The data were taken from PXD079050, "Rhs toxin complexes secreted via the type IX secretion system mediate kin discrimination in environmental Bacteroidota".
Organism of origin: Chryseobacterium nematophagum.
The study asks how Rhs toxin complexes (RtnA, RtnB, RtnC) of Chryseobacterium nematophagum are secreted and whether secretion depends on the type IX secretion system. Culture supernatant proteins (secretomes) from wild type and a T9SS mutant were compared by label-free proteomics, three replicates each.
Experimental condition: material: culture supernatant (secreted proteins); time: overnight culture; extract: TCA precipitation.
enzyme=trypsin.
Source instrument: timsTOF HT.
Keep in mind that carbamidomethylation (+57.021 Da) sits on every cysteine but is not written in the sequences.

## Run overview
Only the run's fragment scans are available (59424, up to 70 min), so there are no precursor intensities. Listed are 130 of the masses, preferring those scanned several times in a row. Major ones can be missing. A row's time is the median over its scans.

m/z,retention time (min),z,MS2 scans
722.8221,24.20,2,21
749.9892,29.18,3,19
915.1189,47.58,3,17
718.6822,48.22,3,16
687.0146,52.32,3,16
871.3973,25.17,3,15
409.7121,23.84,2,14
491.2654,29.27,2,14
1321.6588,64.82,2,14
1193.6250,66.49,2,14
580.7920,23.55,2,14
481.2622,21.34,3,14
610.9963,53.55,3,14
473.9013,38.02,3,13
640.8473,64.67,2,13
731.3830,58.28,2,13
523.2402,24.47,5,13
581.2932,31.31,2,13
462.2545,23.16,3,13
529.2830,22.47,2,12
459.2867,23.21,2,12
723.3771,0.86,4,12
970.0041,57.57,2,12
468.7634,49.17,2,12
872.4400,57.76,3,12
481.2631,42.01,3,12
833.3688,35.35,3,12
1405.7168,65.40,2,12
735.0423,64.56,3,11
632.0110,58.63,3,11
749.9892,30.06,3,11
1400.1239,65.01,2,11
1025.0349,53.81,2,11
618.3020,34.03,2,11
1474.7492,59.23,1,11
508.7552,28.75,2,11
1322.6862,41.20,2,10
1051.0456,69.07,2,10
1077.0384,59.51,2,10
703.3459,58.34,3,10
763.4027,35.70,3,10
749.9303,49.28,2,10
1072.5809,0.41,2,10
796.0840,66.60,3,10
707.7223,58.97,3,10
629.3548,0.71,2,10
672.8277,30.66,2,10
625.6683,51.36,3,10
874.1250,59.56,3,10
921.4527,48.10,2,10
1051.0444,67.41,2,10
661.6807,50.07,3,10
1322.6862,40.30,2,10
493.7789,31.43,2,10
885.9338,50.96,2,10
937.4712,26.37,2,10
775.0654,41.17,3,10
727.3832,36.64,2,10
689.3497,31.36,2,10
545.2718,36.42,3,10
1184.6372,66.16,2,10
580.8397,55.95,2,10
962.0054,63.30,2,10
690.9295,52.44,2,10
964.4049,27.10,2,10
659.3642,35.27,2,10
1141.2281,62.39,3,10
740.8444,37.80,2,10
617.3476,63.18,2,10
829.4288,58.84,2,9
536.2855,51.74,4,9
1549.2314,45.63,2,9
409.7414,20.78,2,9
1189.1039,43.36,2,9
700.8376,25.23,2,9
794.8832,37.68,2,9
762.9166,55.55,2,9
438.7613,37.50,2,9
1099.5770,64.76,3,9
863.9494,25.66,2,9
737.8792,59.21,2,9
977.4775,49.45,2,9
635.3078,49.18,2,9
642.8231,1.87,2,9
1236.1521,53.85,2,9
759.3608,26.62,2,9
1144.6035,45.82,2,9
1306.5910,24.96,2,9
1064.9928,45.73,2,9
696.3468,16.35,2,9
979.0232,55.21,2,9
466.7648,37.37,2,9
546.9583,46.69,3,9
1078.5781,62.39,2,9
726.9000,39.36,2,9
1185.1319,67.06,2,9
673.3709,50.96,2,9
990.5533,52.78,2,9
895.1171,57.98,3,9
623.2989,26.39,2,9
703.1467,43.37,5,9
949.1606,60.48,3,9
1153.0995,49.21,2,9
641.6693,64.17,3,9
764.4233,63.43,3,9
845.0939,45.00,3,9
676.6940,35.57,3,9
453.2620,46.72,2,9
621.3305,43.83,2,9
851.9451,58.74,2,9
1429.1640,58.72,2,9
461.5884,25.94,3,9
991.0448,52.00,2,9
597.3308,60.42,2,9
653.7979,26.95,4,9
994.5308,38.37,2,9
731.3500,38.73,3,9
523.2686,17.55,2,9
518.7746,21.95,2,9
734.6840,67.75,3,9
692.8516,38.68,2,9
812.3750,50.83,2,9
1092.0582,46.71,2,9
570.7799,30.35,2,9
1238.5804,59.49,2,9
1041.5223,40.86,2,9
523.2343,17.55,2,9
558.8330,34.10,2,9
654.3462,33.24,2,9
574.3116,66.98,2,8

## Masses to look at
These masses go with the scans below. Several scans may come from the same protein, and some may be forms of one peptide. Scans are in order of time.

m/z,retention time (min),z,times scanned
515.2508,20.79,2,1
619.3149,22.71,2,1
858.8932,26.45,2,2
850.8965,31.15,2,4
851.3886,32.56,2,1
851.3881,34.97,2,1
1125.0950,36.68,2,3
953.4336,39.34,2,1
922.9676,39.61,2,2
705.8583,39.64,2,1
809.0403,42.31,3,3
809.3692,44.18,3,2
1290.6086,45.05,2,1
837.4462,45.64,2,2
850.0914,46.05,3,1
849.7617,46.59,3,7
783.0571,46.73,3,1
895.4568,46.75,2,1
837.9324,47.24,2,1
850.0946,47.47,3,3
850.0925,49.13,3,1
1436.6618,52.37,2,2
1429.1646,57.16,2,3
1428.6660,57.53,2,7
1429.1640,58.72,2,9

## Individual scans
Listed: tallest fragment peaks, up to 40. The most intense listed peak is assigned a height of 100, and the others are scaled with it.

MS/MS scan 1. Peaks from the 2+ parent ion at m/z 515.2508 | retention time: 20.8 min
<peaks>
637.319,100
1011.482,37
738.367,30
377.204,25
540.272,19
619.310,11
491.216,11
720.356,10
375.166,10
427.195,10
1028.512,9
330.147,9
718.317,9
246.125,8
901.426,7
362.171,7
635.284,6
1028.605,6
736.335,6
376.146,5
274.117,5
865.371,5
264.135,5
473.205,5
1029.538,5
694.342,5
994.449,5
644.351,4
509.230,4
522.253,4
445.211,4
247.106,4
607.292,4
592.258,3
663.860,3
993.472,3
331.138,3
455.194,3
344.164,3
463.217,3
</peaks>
Explained peaks: a2+ 264.14, b2-H2O+ 274.12, YTP-H2O internal 344.16, YTP internal 362.17, b3-H2O+ 375.17, b3-NH3+ 376.15, y3+ 377.20, TPYT internal 463.22, b4-NH3+ 473.21, PYTE internal 491.22, y4-H2O+ 522.25, y4+ 540.27, y5-H2O+ 619.31, b5-H2O+ 635.28, y5+ 637.32, y6-H2O+ 720.36, b6-H2O+ 736.34, y6+ 738.37, b7-H2O+ 865.37, y7+ 901.43
Likeliest peptide: QYTPYTEK
Confidence in the match: 0.99
Close rivals: none
From: Hemin receptor (D1632_13560, A0A3M7LAW2)

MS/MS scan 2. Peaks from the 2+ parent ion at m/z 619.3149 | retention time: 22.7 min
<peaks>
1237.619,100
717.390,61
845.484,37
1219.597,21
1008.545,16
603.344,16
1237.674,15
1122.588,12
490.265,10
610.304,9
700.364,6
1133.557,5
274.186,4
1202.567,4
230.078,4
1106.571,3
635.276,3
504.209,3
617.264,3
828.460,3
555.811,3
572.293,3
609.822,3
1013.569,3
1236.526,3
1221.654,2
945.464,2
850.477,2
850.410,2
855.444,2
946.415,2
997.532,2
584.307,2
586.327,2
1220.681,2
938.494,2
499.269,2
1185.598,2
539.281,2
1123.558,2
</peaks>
Explained peaks: b2+ 230.08, y2+ 274.19, y4+ 490.27, b4-NH3+ 504.21, y5-NH3+ 586.33, y5+ 603.34, prec-H2O++ 610.30, b5-H2O+ 617.26, b5+ 635.28, y6-NH3+ 700.36, y6+ 717.39, y7-NH3+ 828.46, y7+ 845.48, b8-H2O+ 946.42, y8+ 1008.55, y9+ 1122.59, prec+ 1237.62
Likeliest peptide: DNYKNLSEVR
Confidence in the match: 0.99
Close rivals: none
From: Hemin receptor (D1632_13560, A0A3M7LAW2)

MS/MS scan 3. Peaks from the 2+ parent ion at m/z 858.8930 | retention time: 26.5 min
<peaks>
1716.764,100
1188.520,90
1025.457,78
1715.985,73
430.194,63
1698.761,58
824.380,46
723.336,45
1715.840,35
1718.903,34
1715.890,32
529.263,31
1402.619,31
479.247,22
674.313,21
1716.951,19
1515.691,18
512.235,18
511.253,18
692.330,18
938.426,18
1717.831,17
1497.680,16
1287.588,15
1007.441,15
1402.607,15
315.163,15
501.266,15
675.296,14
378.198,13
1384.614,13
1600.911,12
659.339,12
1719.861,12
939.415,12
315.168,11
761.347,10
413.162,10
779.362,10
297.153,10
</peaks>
Explained peaks: b3-H2O+ 297.15, b3+ 315.17, y4+ 378.20, b4-NH3+ 413.16, b4+ 430.19, y5+ 479.25, a5+ 501.27, b5-H2O+ 511.25, b5-NH3+ 512.24, b5+ 529.26, y7-CH4SO+ 659.34, b6-H2O+ 674.31, b6-NH3+ 675.30, b6+ 692.33, y7+ 723.34, b7-H2O+ 761.35, b7+ 779.36, y8+ 824.38, y9+ 938.43, y10-H2O+ 1007.44, y10+ 1025.46, y11+ 1188.52, y12+ 1287.59, y13-H2O+ 1384.61, y13+ 1402.62, y14-H2O+ 1497.68, y14+ 1515.69
Likeliest peptide: NSIDVYSNTPM(ox)TGSSK
Confidence in the match: 0.99
Close rivals: none
From: Hemin receptor (D1632_13560, A0A3M7LAW2)

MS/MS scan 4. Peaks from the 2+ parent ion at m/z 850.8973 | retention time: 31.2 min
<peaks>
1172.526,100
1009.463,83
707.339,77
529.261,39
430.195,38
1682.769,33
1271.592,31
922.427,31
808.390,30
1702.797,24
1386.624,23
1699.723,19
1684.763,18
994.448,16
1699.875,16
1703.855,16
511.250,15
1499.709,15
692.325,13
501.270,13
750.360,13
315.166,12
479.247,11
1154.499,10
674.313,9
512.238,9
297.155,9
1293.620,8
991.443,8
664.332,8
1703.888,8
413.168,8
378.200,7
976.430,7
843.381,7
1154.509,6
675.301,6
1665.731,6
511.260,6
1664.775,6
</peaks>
Compared with scan 3, this peptide measures about 15.99 Da lighter. Shared peaks include scan 3's b3+, b4+, b5+, b6+, y4+ and y5+. Shifted by that mass: scan 3's y7+ to 707.34, y8+ to 808.39, y9+ to 922.43, y10+ to 1009.46, y11+ to 1172.53.
Explained peaks: b3-H2O+ 297.16, b3+ 315.17, y4+ 378.20, b4-NH3+ 413.17, b4+ 430.20, y5+ 479.25, a5+ 501.27, b5-H2O+ 511.25, b5-NH3+ 512.24, b5+ 529.26, a6+ 664.33, b6-H2O+ 674.31, b6-NH3+ 675.30, b6+ 692.33, y7+ 707.34, y14++ 750.36, y8+ 808.39, y9+ 922.43, b9-H2O+ 976.43, y10-H2O+ 991.44, b9+ 994.45, y10+ 1009.46, y11-H2O+ 1154.51, y11+ 1172.53, y12+ 1271.59, y13+ 1386.62, y14+ 1499.71
Likeliest peptide: NSIDVYSNTPMTGSSK
Confidence in the match: 0.99
Close rivals: none
From: Hemin receptor (D1632_13560, A0A3M7LAW2)

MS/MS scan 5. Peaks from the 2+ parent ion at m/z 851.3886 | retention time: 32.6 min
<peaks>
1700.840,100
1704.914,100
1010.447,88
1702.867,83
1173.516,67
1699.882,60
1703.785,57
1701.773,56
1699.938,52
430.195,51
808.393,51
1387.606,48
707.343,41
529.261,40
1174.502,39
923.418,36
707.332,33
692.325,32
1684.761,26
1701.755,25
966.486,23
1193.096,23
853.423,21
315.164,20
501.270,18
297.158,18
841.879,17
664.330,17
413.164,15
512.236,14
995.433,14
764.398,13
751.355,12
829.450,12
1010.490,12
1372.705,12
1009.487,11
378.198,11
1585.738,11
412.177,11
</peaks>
Against scan 4, this peptide measures about 0.98 Da heavier. Recurring here: that scan's b3+, b4+, b5+, b6+, y4+, y7+ and y8+. Shifted by that mass: scan 4's b9+ to 995.43, y9+ to 923.42, y10+ to 1010.45, y11+ to 1173.52, y13+ to 1387.61.
Explained peaks: b3-H2O+ 297.16, b3+ 315.16, y4+ 378.20, b4-H2O+ 412.18, b4-NH3+ 413.16, b4+ 430.20, a5+ 501.27, b5-NH3+ 512.24, b5+ 529.26, a6+ 664.33, b6+ 692.33, y7+ 707.34, y8+ 808.39, y9+ 923.42, b9+ 995.43, y10+ 1010.45, y11+ 1173.52, y13+ 1387.61, prec+ 1701.77
Likeliest peptide: NSIDVYSN(deam)TPMTGSSK
Confidence in the match: 0.99
Close rivals: none
From: Hemin receptor (D1632_13560, A0A3M7LAW2)

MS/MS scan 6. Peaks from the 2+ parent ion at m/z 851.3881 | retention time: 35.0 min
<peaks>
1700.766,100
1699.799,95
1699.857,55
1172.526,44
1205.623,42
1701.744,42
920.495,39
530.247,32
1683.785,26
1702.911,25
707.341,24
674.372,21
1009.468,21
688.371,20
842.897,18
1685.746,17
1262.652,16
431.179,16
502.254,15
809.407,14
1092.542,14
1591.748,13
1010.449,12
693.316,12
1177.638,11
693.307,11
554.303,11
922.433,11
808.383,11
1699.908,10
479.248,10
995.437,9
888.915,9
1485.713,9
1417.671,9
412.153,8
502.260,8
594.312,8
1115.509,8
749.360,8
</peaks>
The same precursor as scan 5, but 2 min later. A modification may sit on another residue here, which would move the fragments between the two sites. The peaks in common include that scan's b9+, y7+ and y8+.
Explained peaks: b4+ 431.18, y5+ 479.25, a5+ 502.25, b5+ 530.25, b6+ 693.31, y7+ 707.34, y8+ 808.38, y9+ 922.43, b9+ 995.44, y10+ 1009.47, y11+ 1172.53
Likeliest peptide: N(deam)SIDVYSNTPMTGSSK
Confidence in the match: 0.85
Close rivals: none
From: Hemin receptor (D1632_13560, A0A3M7LAW2)

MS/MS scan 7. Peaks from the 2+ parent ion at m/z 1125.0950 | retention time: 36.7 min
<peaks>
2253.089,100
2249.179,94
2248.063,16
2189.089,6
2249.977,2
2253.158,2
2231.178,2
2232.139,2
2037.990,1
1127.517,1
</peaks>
Explained peaks: prec+ 2249.18
Likeliest peptide: KGTQYVVQDLGIIKDDASNGK
Confidence in the match: 0.60
Close rivals: none
From: T9SS C-terminal target domain-containing protein (D1632_00030, A0A3M7LGI3), if the peptide is right

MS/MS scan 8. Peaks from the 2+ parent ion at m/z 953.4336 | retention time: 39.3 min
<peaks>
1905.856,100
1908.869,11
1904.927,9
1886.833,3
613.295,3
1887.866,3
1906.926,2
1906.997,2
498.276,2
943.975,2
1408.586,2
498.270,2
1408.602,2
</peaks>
Explained peaks: y4+ 498.27, y5+ 613.30, b12+ 1408.59, prec+ 1905.86
Likeliest peptide: YSEDADVDRELN(deam)GFFK
Confidence in the match: 0.60
Close rivals: none
From: Hemin receptor (D1632_13560, A0A3M7LAW2), if the peptide is right

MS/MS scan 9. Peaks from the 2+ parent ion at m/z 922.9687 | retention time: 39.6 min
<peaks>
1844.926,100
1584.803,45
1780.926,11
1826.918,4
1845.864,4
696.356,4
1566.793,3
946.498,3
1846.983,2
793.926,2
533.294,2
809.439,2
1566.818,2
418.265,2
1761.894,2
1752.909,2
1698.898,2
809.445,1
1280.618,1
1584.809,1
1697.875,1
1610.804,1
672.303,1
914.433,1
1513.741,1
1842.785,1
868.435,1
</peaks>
Explained peaks: y4+ 418.27, y5+ 533.29, b6+ 672.30, y6+ 696.36, y7+ 809.44, y8+ 946.50, y14-H2O+ 1566.79, y14+ 1584.80, y15+ 1697.88, prec+ 1844.93
Likeliest peptide: M(ox)LPGEQNLHIYDLASK
Confidence in the match: 0.99
Close rivals: none
From: T9SS C-terminal target domain-containing protein (D1632_00030, A0A3M7LGI3)

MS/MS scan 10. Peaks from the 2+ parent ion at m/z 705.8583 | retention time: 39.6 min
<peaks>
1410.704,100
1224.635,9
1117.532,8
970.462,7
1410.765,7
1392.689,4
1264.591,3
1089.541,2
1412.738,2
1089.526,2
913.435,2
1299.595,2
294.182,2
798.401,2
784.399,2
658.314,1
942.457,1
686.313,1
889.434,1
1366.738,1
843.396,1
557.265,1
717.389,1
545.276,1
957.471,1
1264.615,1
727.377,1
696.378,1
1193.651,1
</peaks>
Explained peaks: y2+ 294.18, b5+ 557.27, a6+ 658.31, b6+ 686.31, b8+ 913.44, b9+ 970.46, a10+ 1089.53, b10+ 1117.53, y10+ 1224.64, b11+ 1264.59, prec+ 1410.70
Likeliest peptide: ADVDRELNGFFK
Confidence in the match: 0.99
Close rivals: none
From: Hemin receptor (D1632_13560, A0A3M7LAW2)

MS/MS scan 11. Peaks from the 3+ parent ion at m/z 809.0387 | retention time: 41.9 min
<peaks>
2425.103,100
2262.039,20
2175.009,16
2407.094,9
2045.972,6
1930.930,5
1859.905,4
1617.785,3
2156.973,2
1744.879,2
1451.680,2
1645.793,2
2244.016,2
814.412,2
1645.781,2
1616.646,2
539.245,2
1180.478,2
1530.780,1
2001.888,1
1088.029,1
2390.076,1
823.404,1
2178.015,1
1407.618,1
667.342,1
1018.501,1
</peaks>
Explained peaks: y4+ 539.25, y5+ 667.34, y6+ 814.41, y13++ 823.40, y8+ 1018.50, b10+ 1180.48, b12+ 1407.62, y12+ 1530.78, y13+ 1645.79, y14+ 1744.88, y15+ 1859.91, y16+ 1930.93, b17+ 2001.89, y17+ 2045.97, y18-H2O+ 2156.97, y18+ 2175.01, y19-H2O+ 2244.02, y19+ 2262.04, prec+ 2425.10
Likeliest peptide: YSEDADVDRELNGFFKDNYK
Confidence in the match: 0.99
Close rivals: none
From: Hemin receptor (D1632_13560, A0A3M7LAW2)

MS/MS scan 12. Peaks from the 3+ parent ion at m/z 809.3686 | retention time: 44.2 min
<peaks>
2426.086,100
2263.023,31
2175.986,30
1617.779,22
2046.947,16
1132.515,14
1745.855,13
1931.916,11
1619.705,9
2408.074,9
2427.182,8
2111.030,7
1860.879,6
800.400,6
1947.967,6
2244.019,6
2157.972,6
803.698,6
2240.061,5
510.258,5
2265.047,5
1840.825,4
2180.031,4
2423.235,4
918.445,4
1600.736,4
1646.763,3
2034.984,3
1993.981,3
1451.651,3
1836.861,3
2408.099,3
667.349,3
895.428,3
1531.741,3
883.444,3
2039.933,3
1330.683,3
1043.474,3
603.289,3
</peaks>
Explained peaks: y5+ 667.35, prec-NH3+++ 803.70, y12+ 1531.74, y14+ 1745.86, y15+ 1860.88, y16+ 1931.92, y17+ 2046.95, y18-H2O+ 2157.97, y18+ 2175.99, y19+ 2263.02, prec+ 2426.09
Likeliest peptide: YSEDADVDRELN(deam)GFFKDNYK
Confidence in the match: 0.35
Close rivals: none
From: Hemin receptor (D1632_13560, A0A3M7LAW2), if the peptide is right

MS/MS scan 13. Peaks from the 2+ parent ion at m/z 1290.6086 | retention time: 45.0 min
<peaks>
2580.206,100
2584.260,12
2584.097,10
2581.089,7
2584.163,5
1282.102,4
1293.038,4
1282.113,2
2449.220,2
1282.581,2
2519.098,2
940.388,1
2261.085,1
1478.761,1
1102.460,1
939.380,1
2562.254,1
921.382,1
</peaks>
Explained peaks: b9-H2O+ 921.38, b9+ 939.38, b10+ 1102.46, prec-NH3++ 1282.10, y14+ 1478.76, y21+ 2261.09, prec+ 2580.21
Likeliest peptide: MSTGYDGNIYATSNAGNQFLQISK
Confidence in the match: 0.60
Close rivals: none
From: T9SS C-terminal target domain-containing protein (D1632_00030, A0A3M7LGI3), if the peptide is right

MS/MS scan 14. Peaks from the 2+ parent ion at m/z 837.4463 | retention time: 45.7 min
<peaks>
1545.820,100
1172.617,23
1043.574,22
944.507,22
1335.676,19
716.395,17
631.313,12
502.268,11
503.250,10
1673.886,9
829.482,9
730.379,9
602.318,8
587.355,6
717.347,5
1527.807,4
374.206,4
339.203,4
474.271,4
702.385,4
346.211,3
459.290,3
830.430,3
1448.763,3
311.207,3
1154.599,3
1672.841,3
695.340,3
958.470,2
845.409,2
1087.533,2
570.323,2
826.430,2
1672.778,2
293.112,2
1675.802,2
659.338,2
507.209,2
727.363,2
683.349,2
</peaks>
Explained peaks: YE internal 293.11, a4+ 311.21, b4+ 339.20, y3+ 346.21, PLY internal 374.21, y4+ 459.29, a5+ 474.27, b5+ 502.27, PLYE internal 503.25, YEVD internal 507.21, y5-NH3+ 570.32, y5+ 587.36, PLYEV internal 602.32, b6+ 631.31, y11-H2O++ 659.34, a7+ 702.39, y6+ 716.40, PLYEVD internal 717.35, b7+ 730.38, y7+ 829.48, b8+ 845.41, y8+ 944.51, y9+ 1043.57, b10+ 1087.53, y10-H2O+ 1154.60, y10+ 1172.62, y11+ 1335.68, y12+ 1448.76, y13-H2O+ 1527.81, y13+ 1545.82, prec+ 1673.89
Likeliest peptide: GAPLYEVDIEQLQAK
Confidence in the match: 0.99
Close rivals: none
From: T9SS C-terminal target domain-containing protein (D1632_00030, A0A3M7LGI3)

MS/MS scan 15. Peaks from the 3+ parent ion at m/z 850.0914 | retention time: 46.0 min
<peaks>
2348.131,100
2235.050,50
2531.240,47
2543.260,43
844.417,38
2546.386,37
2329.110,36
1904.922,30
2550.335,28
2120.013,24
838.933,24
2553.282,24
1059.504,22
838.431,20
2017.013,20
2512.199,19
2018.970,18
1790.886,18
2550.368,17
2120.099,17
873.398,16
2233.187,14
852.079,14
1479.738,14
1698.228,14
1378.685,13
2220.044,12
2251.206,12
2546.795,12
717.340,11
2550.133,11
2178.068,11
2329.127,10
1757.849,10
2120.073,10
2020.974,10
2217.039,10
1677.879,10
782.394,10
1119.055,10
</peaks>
Explained peaks: y6+ 717.34, y15++ 838.43, y15++ isotope 838.93, prec-NH3+++ 844.42, b8+ 873.40, y12+ 1378.69, y13+ 1479.74, y16+ 1790.89, y17+ 1904.92, y18+ 2018.97, y19+ 2120.01, y20-H2O+ 2217.04, y20+ 2235.05, y21+ 2348.13
Likeliest peptide: SLLDTNNN(deam)PVTGNLTYLGHAYNR
Confidence in the match: 0.60
Close rivals: SLLDTNN(deam)NPVTGNLTYLGHAYNR [0.15]; SLLDTN(deam)NNPVTGNLTYLGHAYNR [0.10]
From: Hemin receptor (D1632_13560, A0A3M7LAW2)

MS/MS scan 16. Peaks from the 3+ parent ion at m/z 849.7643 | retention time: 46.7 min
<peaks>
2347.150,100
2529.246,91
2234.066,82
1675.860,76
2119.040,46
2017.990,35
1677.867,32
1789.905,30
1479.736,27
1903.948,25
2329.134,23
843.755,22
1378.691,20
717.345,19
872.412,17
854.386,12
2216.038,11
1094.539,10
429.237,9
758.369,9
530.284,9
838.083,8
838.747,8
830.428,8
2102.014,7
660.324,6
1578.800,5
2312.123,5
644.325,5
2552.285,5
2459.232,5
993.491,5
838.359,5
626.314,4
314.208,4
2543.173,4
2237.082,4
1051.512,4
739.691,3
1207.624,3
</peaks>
Explained peaks: b3+ 314.21, b4+ 429.24, b5+ 530.28, b6-H2O+ 626.31, b6+ 644.33, y5+ 660.32, y6+ 717.35, b7+ 758.37, y7+ 830.43, prec-H2O+++ 843.76, b8+ 872.41, y8+ 993.49, b10-NH3+ 1051.51, y9+ 1094.54, y10+ 1207.62, y12+ 1378.69, y13+ 1479.74, y14+ 1578.80, y15+ 1675.86, y16+ 1789.91, y17+ 1903.95, y18+ 2017.99, y19-NH3+ 2102.01, y19+ 2119.04, y20-H2O+ 2216.04, y20+ 2234.07, y21-H2O+ 2329.13, y21+ 2347.15
Likeliest peptide: SLLDTNNNPVTGNLTYLGHAYNR
Confidence in the match: 0.99
Close rivals: none
From: Hemin receptor (D1632_13560, A0A3M7LAW2)

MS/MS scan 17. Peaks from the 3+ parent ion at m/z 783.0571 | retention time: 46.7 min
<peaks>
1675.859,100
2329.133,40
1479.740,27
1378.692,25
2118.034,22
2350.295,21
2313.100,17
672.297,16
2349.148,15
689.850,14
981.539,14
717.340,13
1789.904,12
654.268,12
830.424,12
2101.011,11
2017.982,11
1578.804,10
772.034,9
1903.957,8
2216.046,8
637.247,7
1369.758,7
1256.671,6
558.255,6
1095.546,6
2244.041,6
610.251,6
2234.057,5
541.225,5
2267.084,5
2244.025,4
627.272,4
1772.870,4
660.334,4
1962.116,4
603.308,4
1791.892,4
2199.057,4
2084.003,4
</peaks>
Compared with scan 16, the neutral mass is about 200.12 Da lighter. Shared peaks include that scan's y12+, y13+, y14+, y15+, y16+, y17+, y18+ and y20+. Shifted by that mass: that scan's b7+ to 558.26 (b5+ here), b8+ to 672.30 (b6+ here).
Explained peaks: b5-NH3+ 541.23, b5+ 558.26, b6+ 672.30, y12++ 689.85, y6+ 717.34, y7+ 830.42, y12+ 1378.69, y13+ 1479.74, y14+ 1578.80, y15+ 1675.86, y16-NH3+ 1772.87, y16+ 1789.90, y17+ 1903.96, y18+ 2017.98, y19-H2O+ 2101.01, y20-H2O+ 2216.05, y20+ 2234.06
Likeliest peptide: LDTNNNPVTGNLTYLGHAYNR
Confidence in the match: 0.99
Close rivals: none
From: Hemin receptor (D1632_13560, A0A3M7LAW2)

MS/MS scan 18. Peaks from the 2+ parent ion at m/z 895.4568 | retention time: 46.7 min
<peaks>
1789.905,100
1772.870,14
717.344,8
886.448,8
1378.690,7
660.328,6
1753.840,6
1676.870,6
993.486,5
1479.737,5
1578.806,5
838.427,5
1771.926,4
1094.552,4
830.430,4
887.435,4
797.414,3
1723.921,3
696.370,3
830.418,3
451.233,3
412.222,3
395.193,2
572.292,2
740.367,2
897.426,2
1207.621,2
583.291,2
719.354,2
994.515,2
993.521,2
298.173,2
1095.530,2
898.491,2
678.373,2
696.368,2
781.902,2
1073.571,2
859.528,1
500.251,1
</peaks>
Relative to scan 17, this peptide measures about 557.25 Da lighter. The peaks in common include that scan's y6+, y7+, y12+, y13+ and y14+.
Explained peaks: b4-NH3+ 395.19, b4+ 412.22, b5-H2O+ 451.23, b6+ 583.29, y5+ 660.33, b7+ 696.37, y6+ 717.34, y13++ 740.37, b8+ 797.41, y7+ 830.43, y15++ 838.43, prec-H2O++ 886.45, y8+ 993.49, b10+ 1073.57, y9+ 1094.55, y10+ 1207.62, y12+ 1378.69, y13+ 1479.74, y14+ 1578.81, prec+ 1789.91
Likeliest peptide: NPVTGNLTYLGHAYNR
Confidence in the match: 0.99
Close rivals: none
From: Hemin receptor (D1632_13560, A0A3M7LAW2)

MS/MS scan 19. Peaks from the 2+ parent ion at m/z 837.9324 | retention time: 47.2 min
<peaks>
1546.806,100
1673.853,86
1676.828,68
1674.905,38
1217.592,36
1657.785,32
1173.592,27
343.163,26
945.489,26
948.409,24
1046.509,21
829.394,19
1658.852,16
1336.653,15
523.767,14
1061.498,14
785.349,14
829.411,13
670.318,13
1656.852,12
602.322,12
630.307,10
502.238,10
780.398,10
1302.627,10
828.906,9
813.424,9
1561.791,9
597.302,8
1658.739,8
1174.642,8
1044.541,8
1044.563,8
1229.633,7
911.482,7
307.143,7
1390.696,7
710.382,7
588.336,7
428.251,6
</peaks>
Explained peaks: y5+ 588.34, PLYEV internal 602.32, y7-NH3+ 813.42, prec-NH3++ 829.41, y8+ 945.49, y9+ 1044.56, y10+ 1173.59, y11+ 1336.65, y13+ 1546.81
Likeliest peptide: GAPLYEVDIEQLQ(deam)AK
Confidence in the match: 0.45
Close rivals: GAPLYEVDIEQ(deam)LQAK [0.40]
From: T9SS C-terminal target domain-containing protein (D1632_00030, A0A3M7LGI3), if the peptide is right

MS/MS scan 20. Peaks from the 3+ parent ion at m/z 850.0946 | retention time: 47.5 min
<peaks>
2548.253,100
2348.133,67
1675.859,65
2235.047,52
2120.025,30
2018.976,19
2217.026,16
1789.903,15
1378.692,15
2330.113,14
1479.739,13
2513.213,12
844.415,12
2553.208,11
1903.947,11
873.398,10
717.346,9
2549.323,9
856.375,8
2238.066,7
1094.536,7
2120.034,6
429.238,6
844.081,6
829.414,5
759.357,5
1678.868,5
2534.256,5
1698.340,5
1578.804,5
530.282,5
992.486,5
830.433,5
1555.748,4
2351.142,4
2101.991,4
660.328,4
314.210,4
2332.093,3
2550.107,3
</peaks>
Against scan 16, this peptide measures about 0.99 Da heavier. The peaks in common include that scan's y7+, y9+, y12+, y13+, y14+, y15+, y16+ and y17+. Shifted by that mass: scan 16's b7+ to 759.36, b8+ to 873.40, y18+ to 2018.98, y19+ to 2120.03, y20+ to 2235.05.
Explained peaks: b3+ 314.21, b4+ 429.24, b5+ 530.28, y5+ 660.33, y6+ 717.35, b7+ 759.36, y7+ 830.43, prec-H2O+++ 844.08, prec-NH3+++ 844.42, b8-NH3+ 856.38, b8+ 873.40, y9+ 1094.54, y12+ 1378.69, y13+ 1479.74, y14+ 1578.80, y15+ 1675.86, y16+ 1789.90, y17+ 1903.95, y18+ 2018.98, y19+ 2120.03, y20-H2O+ 2217.03, y20+ 2235.05, y21-H2O+ 2330.11, y21+ 2348.13, prec+ 2548.25
Likeliest peptide: SLLDTN(deam)NNPVTGNLTYLGHAYNR
Confidence in the match: 0.80
Close rivals: SLLDTNN(deam)NPVTGNLTYLGHAYNR [0.15]
From: Hemin receptor (D1632_13560, A0A3M7LAW2)

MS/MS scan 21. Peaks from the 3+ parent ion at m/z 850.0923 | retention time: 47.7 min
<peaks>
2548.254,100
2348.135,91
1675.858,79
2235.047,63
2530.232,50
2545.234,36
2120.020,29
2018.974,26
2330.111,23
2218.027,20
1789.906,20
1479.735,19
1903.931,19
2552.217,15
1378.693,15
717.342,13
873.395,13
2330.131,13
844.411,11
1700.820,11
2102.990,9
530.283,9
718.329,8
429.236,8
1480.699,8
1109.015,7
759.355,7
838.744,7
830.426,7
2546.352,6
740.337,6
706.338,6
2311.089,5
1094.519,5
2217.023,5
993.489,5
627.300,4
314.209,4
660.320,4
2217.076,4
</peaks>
Compared with scan 16, this peptide measures about 0.98 Da heavier. Recurring here: scan 16's y6+, y7+, y8+, y12+, y13+, y15+, y16+ and y17+. Moved by the same mass: that scan's b7+ to 759.36, b8+ to 873.40, y18+ to 2018.97, y19+ to 2120.02, y20+ to 2235.05.
Explained peaks: b3+ 314.21, b4+ 429.24, b5+ 530.28, b6-H2O+ 627.30, y5+ 660.32, y6+ 717.34, b7+ 759.36, y7+ 830.43, prec-NH3+++ 844.41, b8+ 873.40, y8+ 993.49, y20-H2O++ 1109.02, y12+ 1378.69, y13+ 1479.74, y15+ 1675.86, b16-H2O+ 1700.82, y16+ 1789.91, y17+ 1903.93, y18+ 2018.97, y19-NH3+ 2102.99, y19+ 2120.02, y20-H2O+ 2217.02, y20-NH3+ 2218.03, y20+ 2235.05, y21-H2O+ 2330.11, y21+ 2348.14, prec+ 2548.25
Likeliest peptide: SLLDTN(deam)NNPVTGNLTYLGHAYNR
Confidence in the match: 0.70
Close rivals: SLLDTNN(deam)NPVTGNLTYLGHAYNR [0.25]
From: Hemin receptor (D1632_13560, A0A3M7LAW2)

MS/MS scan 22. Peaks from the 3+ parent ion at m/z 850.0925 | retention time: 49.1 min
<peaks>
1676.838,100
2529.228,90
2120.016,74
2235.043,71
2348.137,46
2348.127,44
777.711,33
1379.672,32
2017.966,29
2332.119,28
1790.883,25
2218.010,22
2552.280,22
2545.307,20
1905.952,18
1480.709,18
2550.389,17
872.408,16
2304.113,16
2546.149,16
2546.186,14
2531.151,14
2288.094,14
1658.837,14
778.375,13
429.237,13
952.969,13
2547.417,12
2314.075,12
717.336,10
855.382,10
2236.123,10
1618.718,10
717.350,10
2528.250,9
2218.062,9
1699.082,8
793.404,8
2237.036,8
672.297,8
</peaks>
Relative to scan 16, this peptide measures about 0.98 Da heavier. The peaks in common include scan 16's b4+, b8+ and y6+. Moved by the same mass: scan 16's y12+ to 1379.67, y13+ to 1480.71, y15+ to 1676.84, y16+ to 1790.88, y19+ to 2120.02.
Explained peaks: b4+ 429.24, y6+ 717.34, b8-NH3+ 855.38, b8+ 872.41, y17++ 952.97, y12+ 1379.67, y13+ 1480.71, y15-H2O+ 1658.84, y15+ 1676.84, y16+ 1790.88, y19+ 2120.02, y20-NH3+ 2218.01, y20+ 2235.04, y21+ 2348.13
Likeliest peptide: SLLDTNNNPVTGN(deam)LTYLGHAYNR
Confidence in the match: 0.80
Close rivals: none
From: Hemin receptor (D1632_13560, A0A3M7LAW2), if the peptide is right

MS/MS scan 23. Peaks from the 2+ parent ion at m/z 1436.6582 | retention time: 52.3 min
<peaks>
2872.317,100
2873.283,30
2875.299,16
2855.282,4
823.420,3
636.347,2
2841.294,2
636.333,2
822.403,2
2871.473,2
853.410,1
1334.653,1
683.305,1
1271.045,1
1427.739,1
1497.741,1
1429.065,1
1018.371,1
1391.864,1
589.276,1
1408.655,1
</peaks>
Explained peaks: y5+ 636.35, b5+ 683.31, y7+ 822.40, b7+ 853.41, prec+ 2872.32
Likeliest peptide: LYNEYGLNSQSSM(ox)VSDVFGESINFR
Confidence in the match: 0.60
Close rivals: none
From: Hemin receptor (D1632_13560, A0A3M7LAW2), if the peptide is right

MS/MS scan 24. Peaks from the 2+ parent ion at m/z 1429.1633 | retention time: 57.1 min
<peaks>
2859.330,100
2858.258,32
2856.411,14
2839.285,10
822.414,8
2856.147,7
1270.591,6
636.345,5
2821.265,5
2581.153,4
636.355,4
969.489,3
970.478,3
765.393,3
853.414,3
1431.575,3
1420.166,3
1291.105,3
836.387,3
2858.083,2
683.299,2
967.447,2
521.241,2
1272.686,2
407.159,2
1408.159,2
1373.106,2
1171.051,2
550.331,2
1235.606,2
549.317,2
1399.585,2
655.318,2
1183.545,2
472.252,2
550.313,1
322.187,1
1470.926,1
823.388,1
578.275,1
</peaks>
Explained peaks: y2+ 322.19, y4+ 549.32, y5+ 636.35, b5+ 683.30, y6+ 765.39, y7+ 822.41, b7-NH3+ 836.39, b7+ 853.41, b8+ 967.45, y8+ 969.49, b10+ 1183.55, y11+ 1270.59, y23++ 1291.11, prec-H2O++ 1420.17, y23+ 2581.15
Likeliest peptide: LYNEYGLNSQ(deam)SSMVSDVFGESINFR
Confidence in the match: 0.55
Close rivals: LYNEYGLNSQSSMVSDVFGESINFR selected as M+1 [0.35]; LYNEYGLN(deam)SQSSMVSDVFGESINFR [0.05]
From: Hemin receptor (D1632_13560, A0A3M7LAW2)

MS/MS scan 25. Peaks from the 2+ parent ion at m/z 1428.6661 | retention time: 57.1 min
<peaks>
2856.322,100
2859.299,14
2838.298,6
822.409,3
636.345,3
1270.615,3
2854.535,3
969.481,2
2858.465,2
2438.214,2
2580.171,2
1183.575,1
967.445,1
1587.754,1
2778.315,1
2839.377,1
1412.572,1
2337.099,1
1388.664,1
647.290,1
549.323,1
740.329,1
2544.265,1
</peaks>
Explained peaks: y4+ 549.32, y5+ 636.35, b6+ 740.33, y7+ 822.41, b8+ 967.45, y8+ 969.48, y10+ 1183.58, y11+ 1270.62, y14+ 1587.75, y21+ 2337.10, y23+ 2580.17, prec+ 2856.32
Likeliest peptide: LYNEYGLNSQSSMVSDVFGESINFR
Confidence in the match: 0.90
Close rivals: none
From: Hemin receptor (D1632_13560, A0A3M7LAW2)

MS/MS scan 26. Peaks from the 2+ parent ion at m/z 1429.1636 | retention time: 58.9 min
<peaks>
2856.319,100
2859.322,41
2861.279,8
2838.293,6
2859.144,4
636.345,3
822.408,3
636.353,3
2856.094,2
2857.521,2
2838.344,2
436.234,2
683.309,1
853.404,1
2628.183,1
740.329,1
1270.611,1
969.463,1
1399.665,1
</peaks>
Explained peaks: y3+ 436.23, y5+ 636.35, b5+ 683.31, b6+ 740.33, y7+ 822.41, b7+ 853.40, y8+ 969.46, y11+ 1270.61, prec+ 2856.32
Likeliest peptide: LYNEYGLNSQSSMVSDVFGESINFR selected as M+1
Confidence in the match: 0.80
Close rivals: LYNEYGLNSQ(deam)SSMVSDVFGESINFR [0.05]
From: Hemin receptor (D1632_13560, A0A3M7LAW2)

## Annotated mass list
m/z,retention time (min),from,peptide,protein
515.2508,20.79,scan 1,QYTPYTEK,Hemin receptor (A0A3M7LAW2)
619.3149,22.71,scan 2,DNYKNLSEVR,Hemin receptor (A0A3M7LAW2)
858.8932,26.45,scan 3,NSIDVYSNTPM(ox)TGSSK,Hemin receptor (A0A3M7LAW2)
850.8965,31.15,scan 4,NSIDVYSNTPMTGSSK,Hemin receptor (A0A3M7LAW2)
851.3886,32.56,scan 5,NSIDVYSN(deam)TPMTGSSK,Hemin receptor (A0A3M7LAW2)
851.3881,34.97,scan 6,N(deam)SIDVYSNTPMTGSSK,Hemin receptor (A0A3M7LAW2)
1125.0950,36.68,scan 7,KGTQYVVQDLGIIKDDASNGK (uncertain),"T9SS C-terminal target domain-containing protein (A0A3M7LGI3), if the peptide is right"
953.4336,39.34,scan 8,YSEDADVDRELN(deam)GFFK (uncertain),"Hemin receptor (A0A3M7LAW2), if the peptide is right"
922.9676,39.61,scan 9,M(ox)LPGEQNLHIYDLASK,T9SS C-terminal target domain-containing protein (A0A3M7LGI3)
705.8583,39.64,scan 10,ADVDRELNGFFK,Hemin receptor (A0A3M7LAW2)
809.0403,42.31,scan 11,YSEDADVDRELNGFFKDNYK,Hemin receptor (A0A3M7LAW2)
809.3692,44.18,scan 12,YSEDADVDRELN(deam)GFFKDNYK (only a guess),"Hemin receptor (A0A3M7LAW2), if the peptide is right"
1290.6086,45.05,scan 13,MSTGYDGNIYATSNAGNQFLQISK (uncertain),"T9SS C-terminal target domain-containing protein (A0A3M7LGI3), if the peptide is right"
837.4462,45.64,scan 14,GAPLYEVDIEQLQAK,T9SS C-terminal target domain-containing protein (A0A3M7LGI3)
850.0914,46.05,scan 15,SLLDTNNN(deam)PVTGNLTYLGHAYNR (site uncertain),Hemin receptor (A0A3M7LAW2)
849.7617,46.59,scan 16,SLLDTNNNPVTGNLTYLGHAYNR,Hemin receptor (A0A3M7LAW2)
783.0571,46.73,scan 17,LDTNNNPVTGNLTYLGHAYNR,Hemin receptor (A0A3M7LAW2)
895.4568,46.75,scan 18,NPVTGNLTYLGHAYNR,Hemin receptor (A0A3M7LAW2)
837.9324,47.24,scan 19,GAPLYEVDIEQLQ(deam)AK (only a guess),"T9SS C-terminal target domain-containing protein (A0A3M7LGI3), if the peptide is right"
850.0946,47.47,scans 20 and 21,SLLDTN(deam)NNPVTGNLTYLGHAYNR (site uncertain),Hemin receptor (A0A3M7LAW2)
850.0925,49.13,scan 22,SLLDTNNNPVTGN(deam)LTYLGHAYNR (uncertain),"Hemin receptor (A0A3M7LAW2), if the peptide is right"
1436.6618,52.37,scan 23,LYNEYGLNSQSSM(ox)VSDVFGESINFR (uncertain),"Hemin receptor (A0A3M7LAW2), if the peptide is right"
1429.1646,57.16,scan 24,LYNEYGLNSQ(deam)SSMVSDVFGESINFR (modification uncertain),Hemin receptor (A0A3M7LAW2)
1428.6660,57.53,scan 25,LYNEYGLNSQSSMVSDVFGESINFR,Hemin receptor (A0A3M7LAW2)
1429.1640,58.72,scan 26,LYNEYGLNSQSSMVSDVFGESINFR selected as M+1 (uncertain),Hemin receptor (A0A3M7LAW2)

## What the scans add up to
- Scans 1, 2, 3, 4, 5, 6, 10, 11, 15, 16, 17, 18, 20, 21, 24, 25 and 26: 9 peptides of Hemin receptor (D1632_13560, A0A3M7LAW2). These scans cover residues 19-34, 144-166, 220-227, 262-286 and 318-343 of its 476 residues. Scans 8, 12, 22 and 23 may belong here too.
- Scans 9 and 14: 2 peptides of T9SS C-terminal target domain-containing protein (D1632_00030, A0A3M7LGI3). These scans cover residues 258-288 of its 388 residues. Scans 7, 13 and 19 may belong here too.